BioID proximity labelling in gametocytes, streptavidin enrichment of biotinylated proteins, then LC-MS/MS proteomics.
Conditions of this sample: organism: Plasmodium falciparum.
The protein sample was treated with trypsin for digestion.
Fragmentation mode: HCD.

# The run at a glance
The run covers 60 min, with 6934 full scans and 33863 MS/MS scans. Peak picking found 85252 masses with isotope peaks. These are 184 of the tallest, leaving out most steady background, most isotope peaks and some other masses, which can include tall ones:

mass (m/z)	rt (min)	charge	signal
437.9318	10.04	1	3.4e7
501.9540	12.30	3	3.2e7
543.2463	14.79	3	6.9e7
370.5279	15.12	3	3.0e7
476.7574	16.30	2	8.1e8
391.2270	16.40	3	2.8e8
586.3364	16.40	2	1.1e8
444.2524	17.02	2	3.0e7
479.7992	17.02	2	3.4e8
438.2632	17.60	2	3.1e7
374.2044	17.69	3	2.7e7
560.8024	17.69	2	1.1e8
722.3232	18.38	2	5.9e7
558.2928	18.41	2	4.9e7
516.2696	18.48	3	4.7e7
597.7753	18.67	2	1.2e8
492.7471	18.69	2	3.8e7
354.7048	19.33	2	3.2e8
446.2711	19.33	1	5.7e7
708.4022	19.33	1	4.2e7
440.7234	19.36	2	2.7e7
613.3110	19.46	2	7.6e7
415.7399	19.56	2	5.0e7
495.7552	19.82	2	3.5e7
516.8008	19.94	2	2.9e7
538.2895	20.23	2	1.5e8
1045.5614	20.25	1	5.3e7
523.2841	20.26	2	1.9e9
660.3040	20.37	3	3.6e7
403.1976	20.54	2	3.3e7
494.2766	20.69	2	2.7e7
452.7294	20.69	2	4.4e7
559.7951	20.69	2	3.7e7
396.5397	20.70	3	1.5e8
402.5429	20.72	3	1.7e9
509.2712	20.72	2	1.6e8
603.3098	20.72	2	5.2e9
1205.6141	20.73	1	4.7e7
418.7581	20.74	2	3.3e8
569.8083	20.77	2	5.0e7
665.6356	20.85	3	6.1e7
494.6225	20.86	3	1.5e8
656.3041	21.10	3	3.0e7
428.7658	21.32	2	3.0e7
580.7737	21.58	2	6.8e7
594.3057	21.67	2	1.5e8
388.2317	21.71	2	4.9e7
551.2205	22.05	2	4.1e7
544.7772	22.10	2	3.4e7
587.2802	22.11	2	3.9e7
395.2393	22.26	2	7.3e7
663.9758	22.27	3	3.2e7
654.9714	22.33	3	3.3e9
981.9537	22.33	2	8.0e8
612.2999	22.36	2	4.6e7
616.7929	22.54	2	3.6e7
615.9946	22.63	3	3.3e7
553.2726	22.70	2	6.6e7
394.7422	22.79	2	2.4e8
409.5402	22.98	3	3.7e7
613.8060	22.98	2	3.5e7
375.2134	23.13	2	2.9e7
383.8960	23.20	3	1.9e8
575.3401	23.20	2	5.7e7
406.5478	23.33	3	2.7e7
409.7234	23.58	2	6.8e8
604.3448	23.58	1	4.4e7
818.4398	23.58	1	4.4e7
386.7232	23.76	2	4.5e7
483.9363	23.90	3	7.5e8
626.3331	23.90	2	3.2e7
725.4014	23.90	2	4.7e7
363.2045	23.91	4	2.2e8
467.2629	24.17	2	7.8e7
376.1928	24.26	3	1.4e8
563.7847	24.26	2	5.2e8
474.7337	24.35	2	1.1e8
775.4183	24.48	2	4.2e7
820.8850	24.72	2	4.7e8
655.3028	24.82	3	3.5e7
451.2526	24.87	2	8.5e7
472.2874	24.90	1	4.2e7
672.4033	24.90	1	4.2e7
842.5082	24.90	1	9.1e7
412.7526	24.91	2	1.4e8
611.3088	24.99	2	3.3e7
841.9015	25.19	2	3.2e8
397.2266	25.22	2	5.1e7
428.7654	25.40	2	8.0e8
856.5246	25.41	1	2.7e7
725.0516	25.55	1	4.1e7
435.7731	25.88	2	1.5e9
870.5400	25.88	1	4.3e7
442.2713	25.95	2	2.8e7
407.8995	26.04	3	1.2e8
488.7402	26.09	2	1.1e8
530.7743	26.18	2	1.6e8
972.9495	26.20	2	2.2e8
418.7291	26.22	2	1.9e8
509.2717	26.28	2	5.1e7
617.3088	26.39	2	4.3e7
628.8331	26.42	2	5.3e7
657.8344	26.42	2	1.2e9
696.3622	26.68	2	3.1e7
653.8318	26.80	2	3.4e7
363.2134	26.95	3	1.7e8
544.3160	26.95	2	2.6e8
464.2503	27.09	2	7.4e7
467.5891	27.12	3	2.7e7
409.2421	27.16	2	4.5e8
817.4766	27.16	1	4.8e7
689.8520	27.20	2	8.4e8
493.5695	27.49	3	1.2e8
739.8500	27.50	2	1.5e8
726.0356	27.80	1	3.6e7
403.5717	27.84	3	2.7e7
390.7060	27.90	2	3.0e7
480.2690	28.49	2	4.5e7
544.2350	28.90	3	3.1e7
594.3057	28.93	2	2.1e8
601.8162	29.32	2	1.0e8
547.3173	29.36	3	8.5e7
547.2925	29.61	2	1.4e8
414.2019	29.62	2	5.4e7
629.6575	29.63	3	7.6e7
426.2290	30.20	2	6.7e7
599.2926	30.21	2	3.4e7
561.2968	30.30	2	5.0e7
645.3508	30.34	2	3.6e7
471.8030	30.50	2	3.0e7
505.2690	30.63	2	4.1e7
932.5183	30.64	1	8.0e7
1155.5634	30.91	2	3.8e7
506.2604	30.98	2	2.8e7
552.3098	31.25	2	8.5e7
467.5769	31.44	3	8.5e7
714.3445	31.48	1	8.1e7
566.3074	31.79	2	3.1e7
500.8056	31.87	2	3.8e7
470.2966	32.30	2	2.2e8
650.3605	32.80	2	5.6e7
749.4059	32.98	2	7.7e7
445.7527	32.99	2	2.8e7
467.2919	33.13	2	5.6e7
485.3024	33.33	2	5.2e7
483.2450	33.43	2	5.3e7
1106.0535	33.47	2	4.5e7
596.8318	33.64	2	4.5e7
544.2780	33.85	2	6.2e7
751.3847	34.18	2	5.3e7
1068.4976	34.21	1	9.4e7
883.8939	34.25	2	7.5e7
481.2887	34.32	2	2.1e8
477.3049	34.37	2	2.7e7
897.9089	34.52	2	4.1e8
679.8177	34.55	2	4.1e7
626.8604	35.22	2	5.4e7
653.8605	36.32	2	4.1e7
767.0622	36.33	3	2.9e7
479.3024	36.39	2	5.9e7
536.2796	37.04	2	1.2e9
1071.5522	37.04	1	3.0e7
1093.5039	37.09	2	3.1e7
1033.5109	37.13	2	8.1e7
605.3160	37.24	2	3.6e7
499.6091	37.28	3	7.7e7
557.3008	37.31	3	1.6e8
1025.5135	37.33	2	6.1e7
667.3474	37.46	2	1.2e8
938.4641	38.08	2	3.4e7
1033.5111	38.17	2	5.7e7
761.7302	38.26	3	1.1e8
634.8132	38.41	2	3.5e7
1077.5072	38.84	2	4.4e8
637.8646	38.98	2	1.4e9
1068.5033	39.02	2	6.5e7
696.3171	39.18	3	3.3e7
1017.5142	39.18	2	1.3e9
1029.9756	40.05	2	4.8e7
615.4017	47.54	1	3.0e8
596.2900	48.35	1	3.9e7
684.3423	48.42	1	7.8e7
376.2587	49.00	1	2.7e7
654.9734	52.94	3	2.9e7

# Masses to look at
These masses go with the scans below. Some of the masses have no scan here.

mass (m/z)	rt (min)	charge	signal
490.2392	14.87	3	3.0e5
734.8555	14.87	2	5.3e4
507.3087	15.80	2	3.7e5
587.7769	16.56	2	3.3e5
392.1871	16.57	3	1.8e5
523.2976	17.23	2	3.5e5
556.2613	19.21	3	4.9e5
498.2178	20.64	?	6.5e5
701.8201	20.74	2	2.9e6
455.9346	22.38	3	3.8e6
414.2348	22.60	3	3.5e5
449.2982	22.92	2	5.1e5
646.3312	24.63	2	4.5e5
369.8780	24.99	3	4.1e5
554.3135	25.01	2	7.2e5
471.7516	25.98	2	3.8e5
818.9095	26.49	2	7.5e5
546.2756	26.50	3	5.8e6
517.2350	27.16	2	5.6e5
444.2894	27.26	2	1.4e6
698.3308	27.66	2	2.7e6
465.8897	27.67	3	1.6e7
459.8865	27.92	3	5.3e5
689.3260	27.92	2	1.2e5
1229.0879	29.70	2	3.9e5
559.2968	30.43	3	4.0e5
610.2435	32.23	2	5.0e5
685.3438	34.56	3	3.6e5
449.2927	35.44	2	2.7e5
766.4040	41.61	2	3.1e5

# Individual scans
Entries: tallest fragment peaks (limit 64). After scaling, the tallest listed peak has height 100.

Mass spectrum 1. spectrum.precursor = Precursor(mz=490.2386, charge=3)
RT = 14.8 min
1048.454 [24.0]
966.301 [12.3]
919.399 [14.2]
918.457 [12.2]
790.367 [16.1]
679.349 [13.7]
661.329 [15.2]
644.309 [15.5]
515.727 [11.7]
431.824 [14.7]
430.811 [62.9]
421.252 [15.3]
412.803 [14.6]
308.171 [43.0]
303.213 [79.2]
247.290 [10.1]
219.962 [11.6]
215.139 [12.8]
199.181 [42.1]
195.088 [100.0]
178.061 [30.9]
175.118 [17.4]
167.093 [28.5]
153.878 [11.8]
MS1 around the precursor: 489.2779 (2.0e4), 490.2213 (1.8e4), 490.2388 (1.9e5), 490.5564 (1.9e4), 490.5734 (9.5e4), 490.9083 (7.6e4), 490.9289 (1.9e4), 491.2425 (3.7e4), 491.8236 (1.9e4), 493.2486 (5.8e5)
Interpretation: GHLIEEEENDKR
Assignment confidence: very high, 99%
Fragment assignments:
a2	167.093
y1	175.118
b2	195.088
y2	303.213
b3	308.171
b4	421.252
y8-H2O++	515.727
y5-NH3	644.309
y5	661.329
b6	679.349
y6	790.367
y7	919.399
y8	1048.454

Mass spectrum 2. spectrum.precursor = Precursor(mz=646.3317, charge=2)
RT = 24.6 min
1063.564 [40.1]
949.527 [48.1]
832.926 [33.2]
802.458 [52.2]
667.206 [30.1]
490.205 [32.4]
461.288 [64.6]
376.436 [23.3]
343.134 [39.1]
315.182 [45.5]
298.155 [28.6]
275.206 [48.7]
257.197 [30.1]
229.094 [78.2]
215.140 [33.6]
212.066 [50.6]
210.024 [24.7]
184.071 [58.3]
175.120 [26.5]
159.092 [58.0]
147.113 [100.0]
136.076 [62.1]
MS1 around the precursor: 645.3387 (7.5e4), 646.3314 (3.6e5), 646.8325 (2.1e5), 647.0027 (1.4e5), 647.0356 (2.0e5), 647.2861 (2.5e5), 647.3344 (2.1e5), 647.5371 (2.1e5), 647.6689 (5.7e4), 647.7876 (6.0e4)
Interpretation: NNNFNNIWKK
Assignment confidence: very high, 99%
Fragment assignments:
y1	147.113
W immonium	159.092
b2-NH3	212.066
b2	229.094
y2-H2O	257.197
y2	275.206
int WK	315.182
b3	343.134
y3	461.288
b4	490.205
y6	802.458
y7	949.527
y8	1063.564

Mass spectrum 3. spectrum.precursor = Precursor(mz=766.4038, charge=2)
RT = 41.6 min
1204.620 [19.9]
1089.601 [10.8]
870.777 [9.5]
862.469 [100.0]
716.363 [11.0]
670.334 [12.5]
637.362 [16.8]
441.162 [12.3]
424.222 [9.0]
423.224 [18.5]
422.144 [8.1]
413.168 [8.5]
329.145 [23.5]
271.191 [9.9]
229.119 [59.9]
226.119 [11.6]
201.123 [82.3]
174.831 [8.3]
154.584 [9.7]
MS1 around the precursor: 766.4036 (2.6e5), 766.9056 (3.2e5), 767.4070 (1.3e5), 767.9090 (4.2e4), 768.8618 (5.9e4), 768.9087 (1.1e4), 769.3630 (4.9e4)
Interpretation: DLVDNLPQTLFEK
Assignment confidence: very high, 99%
Fragment assignments:
a2	201.123
int PQ	226.119
b2	229.119
int VDN	329.145
y3	423.224
y5	637.362
b6	670.334
int PQTLFE	716.363
y7	862.469
y9	1089.601
y10	1204.620

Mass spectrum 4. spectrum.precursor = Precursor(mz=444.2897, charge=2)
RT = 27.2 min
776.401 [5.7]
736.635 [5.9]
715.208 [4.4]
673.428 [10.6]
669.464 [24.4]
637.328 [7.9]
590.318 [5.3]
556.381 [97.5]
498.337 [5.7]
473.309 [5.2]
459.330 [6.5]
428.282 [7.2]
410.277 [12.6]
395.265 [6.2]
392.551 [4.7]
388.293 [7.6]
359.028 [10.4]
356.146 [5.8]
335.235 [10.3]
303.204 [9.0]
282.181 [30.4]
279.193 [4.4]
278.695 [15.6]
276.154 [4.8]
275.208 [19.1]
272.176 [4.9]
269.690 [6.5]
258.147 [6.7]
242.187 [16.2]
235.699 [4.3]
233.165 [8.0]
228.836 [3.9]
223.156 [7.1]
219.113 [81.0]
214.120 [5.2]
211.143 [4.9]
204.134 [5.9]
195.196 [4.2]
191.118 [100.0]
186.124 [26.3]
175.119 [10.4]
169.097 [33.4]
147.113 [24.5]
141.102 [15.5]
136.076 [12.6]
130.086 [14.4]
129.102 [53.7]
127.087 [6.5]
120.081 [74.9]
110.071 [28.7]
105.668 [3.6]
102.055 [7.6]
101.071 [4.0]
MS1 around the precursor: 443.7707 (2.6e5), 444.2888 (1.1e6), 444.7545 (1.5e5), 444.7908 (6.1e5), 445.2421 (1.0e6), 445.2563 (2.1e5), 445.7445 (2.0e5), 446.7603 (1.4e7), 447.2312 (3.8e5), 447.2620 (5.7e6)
Interpretation: AFLPALKK
Assignment confidence: very high, 99%
Fragment assignments:
F immonium	120.081
y1-H2O	129.102
y1-NH3	130.086
int PA-CO	141.102
y1	147.113
int PA	169.097
a2	191.118
int LP	211.143
b2	219.113
int LK	242.187
y2	275.208
y5++	278.695
int LPA	282.181
y6++	335.235
y3	388.293
int LPAL	395.265
int PALK	410.277
y4	459.330
y5	556.381
y6	669.464

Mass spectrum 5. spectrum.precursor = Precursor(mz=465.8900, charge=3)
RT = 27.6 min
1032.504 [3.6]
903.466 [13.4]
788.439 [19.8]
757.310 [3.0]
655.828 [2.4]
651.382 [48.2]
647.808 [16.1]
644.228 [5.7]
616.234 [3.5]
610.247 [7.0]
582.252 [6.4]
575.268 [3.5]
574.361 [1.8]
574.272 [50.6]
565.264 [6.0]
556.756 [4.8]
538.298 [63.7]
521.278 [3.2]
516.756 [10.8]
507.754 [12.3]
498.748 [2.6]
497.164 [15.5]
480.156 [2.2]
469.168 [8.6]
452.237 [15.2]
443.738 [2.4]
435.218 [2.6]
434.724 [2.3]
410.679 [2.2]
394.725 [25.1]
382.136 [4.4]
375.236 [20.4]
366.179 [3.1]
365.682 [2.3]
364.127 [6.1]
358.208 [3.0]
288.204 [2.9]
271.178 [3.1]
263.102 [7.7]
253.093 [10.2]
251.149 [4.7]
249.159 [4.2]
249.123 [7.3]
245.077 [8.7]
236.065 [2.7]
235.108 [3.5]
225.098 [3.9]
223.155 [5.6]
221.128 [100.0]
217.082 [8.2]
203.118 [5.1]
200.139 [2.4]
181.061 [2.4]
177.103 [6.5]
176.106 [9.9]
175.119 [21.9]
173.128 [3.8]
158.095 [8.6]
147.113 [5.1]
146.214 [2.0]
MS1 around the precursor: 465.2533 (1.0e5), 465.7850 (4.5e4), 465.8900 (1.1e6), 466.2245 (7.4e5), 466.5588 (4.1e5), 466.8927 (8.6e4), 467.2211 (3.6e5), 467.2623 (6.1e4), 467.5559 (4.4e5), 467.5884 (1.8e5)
Interpretation: TFDEDHLYSIR
Assignment confidence: very high, 99%
Fragment assignments:
y1-NH3	158.095
y1	175.119
int DE-CO	217.082
a2	221.128
int HL-CO	223.155
int DH-CO	225.098
int FD-CO	235.108
int DE	245.077
b2	249.123
int HL	251.149
int DH	253.093
int FD	263.102
y2-NH3	271.178
y2	288.204
y3-NH3	358.208
int EDH-H2O	364.127
int DHL	366.179
y3	375.236
int EDH	382.136
y6++	394.725
y7++	452.237
int DEDH	497.164
y8-H2O++	507.754
y8++	516.756
y4-NH3	521.278
y4	538.298
y9-H2O++	565.264
y9++	574.272
y10++	647.808
y5	651.382
y6	788.439
y7	903.466
y8	1032.504

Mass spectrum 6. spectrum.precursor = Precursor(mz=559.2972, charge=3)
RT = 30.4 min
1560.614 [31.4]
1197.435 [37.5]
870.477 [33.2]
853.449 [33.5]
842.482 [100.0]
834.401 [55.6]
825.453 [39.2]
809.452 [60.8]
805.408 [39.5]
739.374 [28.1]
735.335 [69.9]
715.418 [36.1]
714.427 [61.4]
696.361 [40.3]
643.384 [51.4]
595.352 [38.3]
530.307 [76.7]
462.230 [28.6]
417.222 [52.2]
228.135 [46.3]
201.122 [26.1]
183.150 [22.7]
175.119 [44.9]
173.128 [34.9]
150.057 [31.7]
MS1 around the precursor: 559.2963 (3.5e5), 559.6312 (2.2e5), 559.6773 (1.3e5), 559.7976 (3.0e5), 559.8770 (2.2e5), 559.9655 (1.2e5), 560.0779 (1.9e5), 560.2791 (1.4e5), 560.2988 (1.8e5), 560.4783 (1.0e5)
Interpretation: KGEEQYVQALINQR
Assignment confidence: very high, 99%
Fragment assignments:
y1	175.119
int VQ	228.135
y3	417.222
y4	530.307
y5	643.384
y6	714.427
b6	735.335
y7-NH3	825.453
b7	834.401
y7	842.482

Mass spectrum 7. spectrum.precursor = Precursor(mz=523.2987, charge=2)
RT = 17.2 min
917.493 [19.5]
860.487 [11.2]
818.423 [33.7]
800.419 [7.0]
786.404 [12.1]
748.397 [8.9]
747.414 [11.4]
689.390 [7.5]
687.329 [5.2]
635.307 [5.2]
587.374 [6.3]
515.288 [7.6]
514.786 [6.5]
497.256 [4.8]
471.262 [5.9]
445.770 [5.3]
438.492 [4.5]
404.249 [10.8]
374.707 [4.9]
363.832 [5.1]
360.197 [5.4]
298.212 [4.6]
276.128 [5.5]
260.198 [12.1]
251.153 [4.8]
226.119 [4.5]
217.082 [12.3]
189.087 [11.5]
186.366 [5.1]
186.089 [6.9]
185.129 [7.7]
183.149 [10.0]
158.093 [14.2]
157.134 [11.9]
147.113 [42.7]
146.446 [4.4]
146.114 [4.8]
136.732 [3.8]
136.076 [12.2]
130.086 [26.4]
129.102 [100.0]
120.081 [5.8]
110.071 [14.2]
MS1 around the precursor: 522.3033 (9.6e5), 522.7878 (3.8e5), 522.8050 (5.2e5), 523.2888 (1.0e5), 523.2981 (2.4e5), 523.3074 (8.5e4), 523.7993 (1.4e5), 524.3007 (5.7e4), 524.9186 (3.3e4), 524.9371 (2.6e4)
Interpretation: KVEEGVSGLK
Assignment confidence: very high, 99%
Fragment assignments:
y1-H2O	129.102
y1-NH3	130.086
y1	147.113
y2	260.198
y4	404.249
precursor-NH3++	514.786
precursor-NH3++ 13C	515.288
y7	689.390
b8	786.404
y8-H2O	800.419
y8	818.423
y9	917.493

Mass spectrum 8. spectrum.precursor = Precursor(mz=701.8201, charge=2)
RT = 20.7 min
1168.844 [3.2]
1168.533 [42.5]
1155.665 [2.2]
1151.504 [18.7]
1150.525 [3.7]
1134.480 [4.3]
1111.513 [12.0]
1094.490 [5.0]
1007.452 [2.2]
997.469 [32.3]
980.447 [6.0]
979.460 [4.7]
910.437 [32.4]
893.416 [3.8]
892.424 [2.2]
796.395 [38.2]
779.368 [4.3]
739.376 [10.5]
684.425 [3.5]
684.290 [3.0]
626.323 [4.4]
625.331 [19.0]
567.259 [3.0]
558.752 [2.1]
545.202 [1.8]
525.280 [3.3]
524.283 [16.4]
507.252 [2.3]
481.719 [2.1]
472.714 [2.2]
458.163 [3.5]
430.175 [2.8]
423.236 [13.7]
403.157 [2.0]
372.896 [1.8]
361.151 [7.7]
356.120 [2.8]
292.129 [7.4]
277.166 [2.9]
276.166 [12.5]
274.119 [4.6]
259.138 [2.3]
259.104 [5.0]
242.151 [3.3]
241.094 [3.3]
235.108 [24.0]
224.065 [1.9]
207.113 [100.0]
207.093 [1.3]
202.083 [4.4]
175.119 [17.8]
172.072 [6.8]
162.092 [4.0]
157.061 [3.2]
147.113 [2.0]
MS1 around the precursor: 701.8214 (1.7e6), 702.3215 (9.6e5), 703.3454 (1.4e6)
Interpretation: SFGNSNGNTTFTR
Assignment confidence: very high, 99%
Fragment assignments:
int GN	172.072
y1	175.119
int NS	202.083
a2	207.113
b2	235.108
int GNS-H2O	241.094
int GNS	259.104
y2-NH3	259.138
b3-H2O	274.119
y2	276.166
b3	292.129
y3	423.236
y4-NH3	507.252
y4	524.283
y5	625.331
y6	739.376
y7-NH3	779.368
y7	796.395
y8-H2O	892.424
y8-NH3	893.416
y8	910.437
y9-H2O	979.460
y9-NH3	980.447
y9	997.469
y10-NH3	1094.490
y10	1111.513
y11-H2O	1150.525
y11-NH3	1151.504
y11	1168.533

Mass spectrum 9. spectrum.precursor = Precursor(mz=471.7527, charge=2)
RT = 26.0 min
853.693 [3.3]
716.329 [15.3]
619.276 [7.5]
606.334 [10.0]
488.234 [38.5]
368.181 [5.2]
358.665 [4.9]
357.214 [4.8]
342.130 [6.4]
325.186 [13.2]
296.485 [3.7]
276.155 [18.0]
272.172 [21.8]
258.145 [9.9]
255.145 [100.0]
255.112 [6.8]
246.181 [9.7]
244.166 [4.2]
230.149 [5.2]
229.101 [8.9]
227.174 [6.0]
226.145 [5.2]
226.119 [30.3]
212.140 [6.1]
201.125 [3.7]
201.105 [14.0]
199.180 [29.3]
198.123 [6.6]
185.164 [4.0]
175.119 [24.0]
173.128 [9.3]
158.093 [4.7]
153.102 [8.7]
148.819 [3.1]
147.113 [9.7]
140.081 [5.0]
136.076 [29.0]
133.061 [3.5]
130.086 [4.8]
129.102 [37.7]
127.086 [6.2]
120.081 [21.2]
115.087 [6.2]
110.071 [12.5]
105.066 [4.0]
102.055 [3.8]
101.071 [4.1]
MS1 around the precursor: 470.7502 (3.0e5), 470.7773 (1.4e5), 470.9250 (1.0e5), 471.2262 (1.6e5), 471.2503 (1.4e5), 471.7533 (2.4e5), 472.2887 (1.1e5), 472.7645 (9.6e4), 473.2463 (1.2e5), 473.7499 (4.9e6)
Interpretation: ILPMPDEK
Assignment confidence: high, 90%
Fragment assignments:
E immonium	102.055
y1-H2O	129.102
y1-NH3	130.086
y1	147.113
a2	199.180
b2	227.174
y2-H2O	258.145
y2	276.155
int PDE	342.130
y6++	358.665
y4	488.234
y5	619.276
y6	716.329

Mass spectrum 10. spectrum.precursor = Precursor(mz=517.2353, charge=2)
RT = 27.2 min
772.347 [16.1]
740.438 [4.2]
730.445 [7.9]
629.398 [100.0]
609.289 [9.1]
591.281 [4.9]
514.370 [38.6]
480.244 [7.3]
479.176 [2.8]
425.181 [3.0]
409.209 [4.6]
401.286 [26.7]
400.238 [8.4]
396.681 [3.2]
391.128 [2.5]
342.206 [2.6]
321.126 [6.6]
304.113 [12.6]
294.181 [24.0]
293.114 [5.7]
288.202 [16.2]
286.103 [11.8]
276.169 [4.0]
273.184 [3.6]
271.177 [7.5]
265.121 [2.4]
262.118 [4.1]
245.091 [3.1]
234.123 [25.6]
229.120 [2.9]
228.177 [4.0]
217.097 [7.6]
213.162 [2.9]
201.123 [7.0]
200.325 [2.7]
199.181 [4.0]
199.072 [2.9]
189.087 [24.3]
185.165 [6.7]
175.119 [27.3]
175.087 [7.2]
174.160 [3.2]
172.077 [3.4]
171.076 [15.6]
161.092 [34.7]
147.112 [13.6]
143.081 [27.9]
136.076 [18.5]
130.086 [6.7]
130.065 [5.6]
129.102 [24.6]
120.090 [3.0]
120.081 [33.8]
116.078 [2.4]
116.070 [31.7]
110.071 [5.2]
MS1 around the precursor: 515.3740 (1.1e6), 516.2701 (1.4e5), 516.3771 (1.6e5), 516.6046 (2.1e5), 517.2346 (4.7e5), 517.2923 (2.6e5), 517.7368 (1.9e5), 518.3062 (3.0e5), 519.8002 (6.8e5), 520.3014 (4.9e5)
Interpretation: NFYEADFK
Assignment confidence: very high, 99%
Fragment assignments:
F immonium	120.081
y1-H2O	129.102
y1-NH3	130.086
Y immonium	136.076
y1	147.112
a2	234.123
b2-NH3	245.091
b2	262.118
y2-H2O	276.169
y2	294.181
y3	409.209
b3	425.181
int YEAD	479.176
y4	480.244
y5-H2O	591.281
y5	609.289
y6	772.347

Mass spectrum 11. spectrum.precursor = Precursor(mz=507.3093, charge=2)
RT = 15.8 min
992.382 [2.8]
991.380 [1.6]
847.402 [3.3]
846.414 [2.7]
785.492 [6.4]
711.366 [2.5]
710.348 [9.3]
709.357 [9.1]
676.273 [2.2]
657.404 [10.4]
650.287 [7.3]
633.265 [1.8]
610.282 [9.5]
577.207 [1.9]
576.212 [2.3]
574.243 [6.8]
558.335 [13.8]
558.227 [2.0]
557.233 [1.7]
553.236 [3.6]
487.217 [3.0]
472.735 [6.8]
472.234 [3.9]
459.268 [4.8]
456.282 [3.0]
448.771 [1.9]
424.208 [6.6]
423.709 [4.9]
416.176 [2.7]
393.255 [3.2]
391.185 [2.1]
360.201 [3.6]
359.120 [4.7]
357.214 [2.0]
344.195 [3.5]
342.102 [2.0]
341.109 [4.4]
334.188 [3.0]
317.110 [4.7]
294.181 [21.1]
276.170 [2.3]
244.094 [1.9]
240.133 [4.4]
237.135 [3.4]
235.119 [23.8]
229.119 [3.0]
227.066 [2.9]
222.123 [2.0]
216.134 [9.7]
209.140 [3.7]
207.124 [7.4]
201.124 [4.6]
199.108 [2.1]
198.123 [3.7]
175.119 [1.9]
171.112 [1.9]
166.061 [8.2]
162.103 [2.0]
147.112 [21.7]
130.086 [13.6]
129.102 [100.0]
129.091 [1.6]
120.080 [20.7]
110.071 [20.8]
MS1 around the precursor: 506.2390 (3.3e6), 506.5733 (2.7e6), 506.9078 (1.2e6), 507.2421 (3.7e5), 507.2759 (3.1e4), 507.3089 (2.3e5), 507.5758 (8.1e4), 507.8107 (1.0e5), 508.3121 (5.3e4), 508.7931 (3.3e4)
Interpretation: VEKVVVGQR
Assignment confidence: high, 90%
Fragment assignments:
y1	175.119
a2	201.124
b2	229.119
b3	357.214
y3	360.201
y7++	393.255
y8-H2O++	448.771
b4	456.282
y4	459.268
y5	558.335
y6	657.404
y7	785.492
Further peaks fit a co-eluting peptide: SKQDDPHVSNDFK [z=3] - y1 147.112, b2 216.134, y2 294.181, b3 344.195, b5 574.243, y5 610.282, y6 709.357, y7 846.414

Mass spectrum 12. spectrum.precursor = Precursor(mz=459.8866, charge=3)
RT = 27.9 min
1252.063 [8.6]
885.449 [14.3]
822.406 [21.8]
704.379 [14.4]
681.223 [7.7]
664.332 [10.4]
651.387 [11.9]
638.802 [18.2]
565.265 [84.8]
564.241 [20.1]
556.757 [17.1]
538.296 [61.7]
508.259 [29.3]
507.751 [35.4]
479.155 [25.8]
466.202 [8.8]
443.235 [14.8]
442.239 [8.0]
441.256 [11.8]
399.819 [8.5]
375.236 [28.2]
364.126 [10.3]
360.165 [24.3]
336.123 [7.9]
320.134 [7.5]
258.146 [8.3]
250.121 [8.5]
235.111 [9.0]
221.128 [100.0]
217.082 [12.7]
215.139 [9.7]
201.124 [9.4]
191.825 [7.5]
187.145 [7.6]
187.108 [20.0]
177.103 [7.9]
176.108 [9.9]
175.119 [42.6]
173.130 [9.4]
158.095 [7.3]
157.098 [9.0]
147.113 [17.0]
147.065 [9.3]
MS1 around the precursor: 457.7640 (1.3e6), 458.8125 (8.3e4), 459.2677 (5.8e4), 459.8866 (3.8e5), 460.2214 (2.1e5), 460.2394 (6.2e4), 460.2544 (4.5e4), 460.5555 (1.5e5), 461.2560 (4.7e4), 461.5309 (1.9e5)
Compared with scan 5, the neutral mass is about 18.01 Da lighter. Shared peaks include that scan's y1, y3, y4 and y5. Shifted by that mass, divided by the ion's charge: that scan's y7 to 885.449, y7++ to 443.235, y8++ to 507.751, y9++ to 565.265, y10++ to 638.802.
Interpretation: TFDED[-18.0106]HLYSIR
Assignment confidence: high, 85%
Fragment assignments:
y1-NH3	158.095
int SI-CO	173.130
y1	175.119
int SI	201.124
a2	221.128
int ED[-18.0106]H	364.126
y3	375.236
y7++	443.235
int DED[-18.0106]H	479.155
y8++	507.751
y4	538.296
y9-NH3++	556.757
y9++	565.265
y10++	638.802
y5	651.387
y7	885.449

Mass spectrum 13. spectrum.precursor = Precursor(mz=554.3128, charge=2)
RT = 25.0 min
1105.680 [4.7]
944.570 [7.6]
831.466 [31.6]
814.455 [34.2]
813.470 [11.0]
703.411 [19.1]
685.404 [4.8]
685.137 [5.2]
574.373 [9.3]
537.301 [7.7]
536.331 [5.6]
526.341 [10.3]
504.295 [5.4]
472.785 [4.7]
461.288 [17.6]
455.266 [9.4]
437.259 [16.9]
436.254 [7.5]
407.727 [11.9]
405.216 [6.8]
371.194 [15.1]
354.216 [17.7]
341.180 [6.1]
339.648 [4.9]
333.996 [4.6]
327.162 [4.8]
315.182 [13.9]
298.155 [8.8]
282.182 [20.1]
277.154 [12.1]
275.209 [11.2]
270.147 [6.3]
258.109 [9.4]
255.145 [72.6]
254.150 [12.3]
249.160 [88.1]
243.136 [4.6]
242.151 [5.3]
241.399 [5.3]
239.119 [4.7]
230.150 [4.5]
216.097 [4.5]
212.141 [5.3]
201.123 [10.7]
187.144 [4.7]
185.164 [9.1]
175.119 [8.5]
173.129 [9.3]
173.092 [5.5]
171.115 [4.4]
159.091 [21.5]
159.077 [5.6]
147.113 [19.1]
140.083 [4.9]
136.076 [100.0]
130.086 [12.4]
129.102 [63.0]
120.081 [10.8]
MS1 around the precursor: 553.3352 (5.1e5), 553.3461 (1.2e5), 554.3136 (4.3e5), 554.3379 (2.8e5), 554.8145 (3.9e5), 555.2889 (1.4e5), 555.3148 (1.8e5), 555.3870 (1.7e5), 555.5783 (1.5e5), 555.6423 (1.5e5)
Interpretation: YIQEIWKK
Assignment confidence: very high, 99%
Fragment assignments:
y1-H2O	129.102
y1-NH3	130.086
Y immonium	136.076
y1	147.113
W immonium	159.091
int IQ	242.151
int EI	243.136
a2	249.160
int QE	258.109
y2	275.209
b2	277.154
int WK	315.182
int IQE	371.194
b3	405.216
y6-NH3++	407.727
y3	461.288
y7++	472.785
y4	574.373
y5-H2O	685.404
y5	703.411
y6-H2O	813.470
y6-NH3	814.455
y6	831.466
y7	944.570

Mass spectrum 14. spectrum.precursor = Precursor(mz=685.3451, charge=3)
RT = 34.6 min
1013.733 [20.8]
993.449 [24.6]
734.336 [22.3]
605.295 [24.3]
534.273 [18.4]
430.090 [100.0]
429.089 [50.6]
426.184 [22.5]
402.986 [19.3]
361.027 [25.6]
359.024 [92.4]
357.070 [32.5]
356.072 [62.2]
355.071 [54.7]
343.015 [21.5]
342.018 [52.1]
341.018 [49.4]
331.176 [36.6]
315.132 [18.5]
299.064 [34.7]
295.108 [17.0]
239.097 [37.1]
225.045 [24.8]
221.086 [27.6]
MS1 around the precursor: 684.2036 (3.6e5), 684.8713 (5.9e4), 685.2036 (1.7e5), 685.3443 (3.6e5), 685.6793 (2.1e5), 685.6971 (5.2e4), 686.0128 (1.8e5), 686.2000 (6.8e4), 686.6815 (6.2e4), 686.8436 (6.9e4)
Interpretation: unknown

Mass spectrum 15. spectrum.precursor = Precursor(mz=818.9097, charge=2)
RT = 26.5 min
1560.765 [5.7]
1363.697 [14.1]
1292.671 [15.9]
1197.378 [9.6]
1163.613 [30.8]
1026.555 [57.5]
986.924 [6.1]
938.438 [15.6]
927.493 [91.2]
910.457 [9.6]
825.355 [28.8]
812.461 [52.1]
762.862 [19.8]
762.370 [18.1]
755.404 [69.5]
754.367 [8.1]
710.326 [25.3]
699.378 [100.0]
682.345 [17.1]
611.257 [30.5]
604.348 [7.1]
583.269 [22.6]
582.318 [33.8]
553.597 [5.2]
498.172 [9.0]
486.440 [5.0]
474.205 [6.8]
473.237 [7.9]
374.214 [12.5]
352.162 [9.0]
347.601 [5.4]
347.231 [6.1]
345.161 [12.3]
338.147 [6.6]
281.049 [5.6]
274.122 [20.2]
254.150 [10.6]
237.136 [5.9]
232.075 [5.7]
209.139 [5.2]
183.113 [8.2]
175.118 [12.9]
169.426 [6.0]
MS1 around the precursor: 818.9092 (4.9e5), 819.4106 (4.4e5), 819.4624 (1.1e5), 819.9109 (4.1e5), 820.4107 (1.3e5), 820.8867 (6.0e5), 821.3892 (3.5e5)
Interpretation: IC[+57.0215]AEHVDIPVEAQR
Assignment confidence: very high, 99%
Fragment assignments:
y1	175.118
int HV-CO	209.139
int C[+57.0215]A	232.075
int HV	237.136
b2	274.122
int AEH	338.147
b3	345.161
int HVD	352.162
y3	374.214
b4	474.205
int C[+57.0215]AEH	498.172
y10++	582.318
a5	583.269
b5	611.257
y12++	682.345
y6	699.378
b6	710.326
y13++	762.370
y7	812.461
b7	825.355
y8-NH3	910.457
y8	927.493
b8	938.438
y9	1026.555
y10	1163.613
y11	1292.671
y12	1363.697

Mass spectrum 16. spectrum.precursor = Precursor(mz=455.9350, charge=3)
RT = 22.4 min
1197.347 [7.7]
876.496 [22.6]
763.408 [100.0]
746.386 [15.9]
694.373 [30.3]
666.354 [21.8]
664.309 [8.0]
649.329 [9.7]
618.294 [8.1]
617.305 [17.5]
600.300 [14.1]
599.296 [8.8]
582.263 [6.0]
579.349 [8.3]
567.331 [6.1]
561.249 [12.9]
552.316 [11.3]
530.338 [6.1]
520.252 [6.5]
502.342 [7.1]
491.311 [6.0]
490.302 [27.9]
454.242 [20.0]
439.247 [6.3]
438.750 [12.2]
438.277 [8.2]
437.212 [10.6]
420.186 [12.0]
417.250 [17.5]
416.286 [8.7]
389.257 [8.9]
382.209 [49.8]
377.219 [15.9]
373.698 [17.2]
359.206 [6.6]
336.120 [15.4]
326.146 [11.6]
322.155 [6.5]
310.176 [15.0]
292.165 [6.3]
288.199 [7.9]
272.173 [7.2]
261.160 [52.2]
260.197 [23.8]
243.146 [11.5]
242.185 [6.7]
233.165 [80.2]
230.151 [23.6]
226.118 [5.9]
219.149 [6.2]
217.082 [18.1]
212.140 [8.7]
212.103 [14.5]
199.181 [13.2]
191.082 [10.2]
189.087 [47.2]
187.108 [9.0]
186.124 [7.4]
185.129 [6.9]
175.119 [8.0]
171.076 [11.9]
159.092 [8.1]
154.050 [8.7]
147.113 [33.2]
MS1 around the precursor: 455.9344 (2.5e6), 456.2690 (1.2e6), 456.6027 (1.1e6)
Interpretation: TKFLLPNNKYK
Assignment confidence: very high, 99%
Fragment assignments:
y1	147.113
b2-H2O	212.140
b2	230.151
y2-H2O	292.165
y2	310.176
int PNN	326.146
b3-H2O	359.206
y6-NH3++	373.698
b3	377.219
y6++	382.209
int KFL	389.257
y3	438.277
y7++	438.750
int PNNK	454.242
b4	490.302
int KFLL	502.342
int NNKY	520.252
y4	552.316
int PNNKY	617.305
y5-NH3	649.329
y5	666.354
y6-NH3	746.386
y6	763.408
y7	876.496

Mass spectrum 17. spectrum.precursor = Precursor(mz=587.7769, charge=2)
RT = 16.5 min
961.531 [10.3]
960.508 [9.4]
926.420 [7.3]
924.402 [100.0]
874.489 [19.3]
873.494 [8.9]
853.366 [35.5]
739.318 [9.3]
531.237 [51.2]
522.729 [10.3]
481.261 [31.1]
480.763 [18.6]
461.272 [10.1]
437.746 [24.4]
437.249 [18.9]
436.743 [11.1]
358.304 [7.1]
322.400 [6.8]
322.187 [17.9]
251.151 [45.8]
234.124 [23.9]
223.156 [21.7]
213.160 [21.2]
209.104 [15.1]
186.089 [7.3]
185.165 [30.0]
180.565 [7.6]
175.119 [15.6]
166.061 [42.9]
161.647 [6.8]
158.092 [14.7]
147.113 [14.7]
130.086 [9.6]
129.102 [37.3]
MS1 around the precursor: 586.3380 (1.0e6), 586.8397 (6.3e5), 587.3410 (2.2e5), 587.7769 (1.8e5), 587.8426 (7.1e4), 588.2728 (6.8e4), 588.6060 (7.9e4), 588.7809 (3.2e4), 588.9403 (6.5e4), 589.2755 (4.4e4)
Interpretation: IHANTMNMSR
Assignment confidence: very high, 99%
Fragment assignments:
y1-NH3	158.092
y1	175.119
int AN	186.089
int HA	209.104
a2	223.156
b2	251.151
b3	322.187
y9++	531.237
y6	739.318
y7	853.366
y8	924.402

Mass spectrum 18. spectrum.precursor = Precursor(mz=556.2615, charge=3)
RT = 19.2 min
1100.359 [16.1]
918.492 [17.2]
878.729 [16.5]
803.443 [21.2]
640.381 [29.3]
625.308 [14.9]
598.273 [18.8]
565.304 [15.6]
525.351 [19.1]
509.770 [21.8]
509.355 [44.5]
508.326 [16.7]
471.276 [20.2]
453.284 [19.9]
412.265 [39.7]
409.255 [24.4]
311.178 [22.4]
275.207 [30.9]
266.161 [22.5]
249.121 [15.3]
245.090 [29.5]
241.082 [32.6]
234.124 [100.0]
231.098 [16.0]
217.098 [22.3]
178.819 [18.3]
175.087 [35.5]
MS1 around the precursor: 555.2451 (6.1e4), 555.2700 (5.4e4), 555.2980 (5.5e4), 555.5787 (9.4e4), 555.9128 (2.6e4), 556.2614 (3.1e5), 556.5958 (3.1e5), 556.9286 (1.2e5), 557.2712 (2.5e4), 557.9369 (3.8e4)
Interpretation: NFEEETNYDIHKK
Assignment confidence: very high, 99%
Fragment assignments:
int ET	231.098
a2	234.124
b2-NH3	245.090
int HK	266.161
y2	275.207
y3	412.265
y4-NH3	508.326
y8++	509.770
y4	525.351
y5	640.381
y6	803.443

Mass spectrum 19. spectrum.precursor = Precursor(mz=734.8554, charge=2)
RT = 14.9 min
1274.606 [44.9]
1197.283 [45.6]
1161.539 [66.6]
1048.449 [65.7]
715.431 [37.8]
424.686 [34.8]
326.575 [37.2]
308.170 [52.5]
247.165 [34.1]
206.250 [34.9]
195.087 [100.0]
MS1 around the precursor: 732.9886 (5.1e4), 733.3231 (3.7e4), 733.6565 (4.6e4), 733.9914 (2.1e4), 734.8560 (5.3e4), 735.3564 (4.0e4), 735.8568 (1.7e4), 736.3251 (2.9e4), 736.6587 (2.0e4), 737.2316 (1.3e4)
Same neutral mass as scan 1, in a different charge state and at about the same time. The peaks in common include scan 1's b2, b3 and y8.
Interpretation: GHLIEEEENDKR
Assignment confidence: high, 90%
Fragment assignments:
b2	195.087
b3	308.170
y8	1048.449
y9	1161.539
y10	1274.606

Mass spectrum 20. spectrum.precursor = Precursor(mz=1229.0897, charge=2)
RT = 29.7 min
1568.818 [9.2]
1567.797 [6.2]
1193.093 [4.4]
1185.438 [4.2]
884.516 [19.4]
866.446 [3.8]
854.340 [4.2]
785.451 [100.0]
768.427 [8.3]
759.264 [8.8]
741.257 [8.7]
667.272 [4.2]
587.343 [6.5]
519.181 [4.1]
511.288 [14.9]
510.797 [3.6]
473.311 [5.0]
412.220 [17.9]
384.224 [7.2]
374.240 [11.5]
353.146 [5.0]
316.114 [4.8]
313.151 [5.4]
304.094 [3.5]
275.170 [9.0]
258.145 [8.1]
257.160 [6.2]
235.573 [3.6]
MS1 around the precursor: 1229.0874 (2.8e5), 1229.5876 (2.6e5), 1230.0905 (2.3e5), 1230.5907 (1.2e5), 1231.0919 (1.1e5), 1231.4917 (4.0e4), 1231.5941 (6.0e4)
Interpretation: EEGMDNTINNNNNIVPTNVVQK
Assignment confidence: high, 90%
Fragment assignments:
y2-H2O	257.160
y2-NH3	258.145
y2	275.170
int GMD	304.094
int PTN	313.151
b3	316.114
y3	374.240
int VPTN	412.220
y4	473.311
int PTNVV	511.288
y5	587.343
b7-H2O	759.264
y7-NH3	768.427
y7	785.451
y8	884.516
y14	1567.797

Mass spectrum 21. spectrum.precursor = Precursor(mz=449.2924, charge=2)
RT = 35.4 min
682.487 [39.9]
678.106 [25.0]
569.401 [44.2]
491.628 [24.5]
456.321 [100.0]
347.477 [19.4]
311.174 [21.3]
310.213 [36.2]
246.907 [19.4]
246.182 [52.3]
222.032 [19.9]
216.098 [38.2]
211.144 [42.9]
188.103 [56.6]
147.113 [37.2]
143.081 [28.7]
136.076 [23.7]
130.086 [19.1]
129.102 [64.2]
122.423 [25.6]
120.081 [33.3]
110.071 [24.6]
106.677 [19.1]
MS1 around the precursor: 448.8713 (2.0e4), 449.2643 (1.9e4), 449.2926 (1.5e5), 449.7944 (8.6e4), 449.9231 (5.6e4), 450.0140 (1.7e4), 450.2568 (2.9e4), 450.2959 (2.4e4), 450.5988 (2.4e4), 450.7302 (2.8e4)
Interpretation: NTLLPLVK
Assignment confidence: very high, 99%
Fragment assignments:
y1-H2O	129.102
y1-NH3	130.086
y1	147.113
a2	188.103
int LP	211.144
b2	216.098
y2	246.182
int PLV	310.213
b3-H2O	311.174
y4	456.321
y5	569.401
y6	682.487

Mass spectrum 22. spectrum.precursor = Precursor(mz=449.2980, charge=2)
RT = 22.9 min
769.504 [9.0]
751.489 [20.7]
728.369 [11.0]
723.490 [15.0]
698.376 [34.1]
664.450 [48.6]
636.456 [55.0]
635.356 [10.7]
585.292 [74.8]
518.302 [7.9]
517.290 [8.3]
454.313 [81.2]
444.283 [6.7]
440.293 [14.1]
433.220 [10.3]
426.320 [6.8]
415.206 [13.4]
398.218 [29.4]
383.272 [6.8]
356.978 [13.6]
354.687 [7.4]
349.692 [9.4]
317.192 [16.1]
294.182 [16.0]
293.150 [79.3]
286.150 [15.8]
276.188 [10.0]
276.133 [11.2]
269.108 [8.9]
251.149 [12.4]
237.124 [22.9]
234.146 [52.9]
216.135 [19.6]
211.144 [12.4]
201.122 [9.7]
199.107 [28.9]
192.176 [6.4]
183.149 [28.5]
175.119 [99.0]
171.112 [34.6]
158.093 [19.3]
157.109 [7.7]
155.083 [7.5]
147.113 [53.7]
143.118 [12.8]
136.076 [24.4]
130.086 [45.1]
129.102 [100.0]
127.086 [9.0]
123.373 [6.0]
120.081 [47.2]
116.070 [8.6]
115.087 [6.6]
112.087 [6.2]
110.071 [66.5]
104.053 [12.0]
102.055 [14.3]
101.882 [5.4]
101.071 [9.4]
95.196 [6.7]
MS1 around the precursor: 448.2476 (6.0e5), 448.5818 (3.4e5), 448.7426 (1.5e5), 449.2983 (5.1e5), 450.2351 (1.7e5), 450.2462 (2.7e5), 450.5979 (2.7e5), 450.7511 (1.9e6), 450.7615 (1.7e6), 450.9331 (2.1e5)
Interpretation: RLIAPLSK
Assignment confidence: very high, 98%
Fragment assignments:
R-NH3 immonium	112.087
y1-H2O	129.102
y1-NH3	130.086
y1	147.113
y2-H2O	216.135
y2	234.146
b5++	276.188
b3	383.272
a4	426.320
precursor-H2O++	440.293
y4	444.283
b4	454.313
a6	636.456
b6	664.450
y7-H2O	723.490
b7	751.489

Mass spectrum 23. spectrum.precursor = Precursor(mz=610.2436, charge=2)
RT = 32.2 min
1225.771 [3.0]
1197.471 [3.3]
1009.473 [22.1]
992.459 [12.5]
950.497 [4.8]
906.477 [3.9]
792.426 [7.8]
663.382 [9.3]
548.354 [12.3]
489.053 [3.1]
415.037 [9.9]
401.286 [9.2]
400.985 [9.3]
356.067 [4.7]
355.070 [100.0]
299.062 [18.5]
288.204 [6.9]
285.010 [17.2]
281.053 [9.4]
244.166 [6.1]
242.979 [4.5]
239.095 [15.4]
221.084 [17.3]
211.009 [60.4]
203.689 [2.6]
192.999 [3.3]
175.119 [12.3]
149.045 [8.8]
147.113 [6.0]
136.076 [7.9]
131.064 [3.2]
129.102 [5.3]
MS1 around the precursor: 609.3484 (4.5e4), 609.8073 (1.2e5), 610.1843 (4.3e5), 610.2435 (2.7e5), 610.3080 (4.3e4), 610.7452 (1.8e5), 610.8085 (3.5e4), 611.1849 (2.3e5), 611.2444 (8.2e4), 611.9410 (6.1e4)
Interpretation: unidentified

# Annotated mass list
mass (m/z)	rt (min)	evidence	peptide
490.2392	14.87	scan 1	GHLIEEEENDKR
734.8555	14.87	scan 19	GHLIEEEENDKR
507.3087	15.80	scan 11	VEKVVVGQR
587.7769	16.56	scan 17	IHANTMNMSR
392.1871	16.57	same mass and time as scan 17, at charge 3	IHANTMNMSR
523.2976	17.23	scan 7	KVEEGVSGLK
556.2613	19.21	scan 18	NFEEETNYDIHKK
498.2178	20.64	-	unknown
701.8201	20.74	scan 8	SFGNSNGNTTFTR
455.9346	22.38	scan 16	TKFLLPNNKYK
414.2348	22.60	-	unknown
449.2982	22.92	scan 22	RLIAPLSK
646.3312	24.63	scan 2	NNNFNNIWKK
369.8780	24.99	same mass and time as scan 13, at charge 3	YIQEIWKK
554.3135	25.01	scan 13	YIQEIWKK
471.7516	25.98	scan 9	ILPMPDEK
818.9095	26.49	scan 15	IC[+57.0215]AEHVDIPVEAQR
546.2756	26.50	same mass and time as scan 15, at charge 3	IC[+57.0215]AEHVDIPVEAQR
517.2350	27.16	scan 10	NFYEADFK
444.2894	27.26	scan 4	AFLPALKK
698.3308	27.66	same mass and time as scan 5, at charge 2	TFDEDHLYSIR
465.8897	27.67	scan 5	TFDEDHLYSIR
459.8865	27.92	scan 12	TFDED[-18.0106]HLYSIR
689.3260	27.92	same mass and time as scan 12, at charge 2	TFDED[-18.0106]HLYSIR
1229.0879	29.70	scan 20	EEGMDNTINNNNNIVPTNVVQK
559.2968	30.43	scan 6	KGEEQYVQALINQR
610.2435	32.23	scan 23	unknown
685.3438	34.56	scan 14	unknown
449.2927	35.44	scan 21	NTLLPLVK
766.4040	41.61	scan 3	DLVDNLPQTLFEK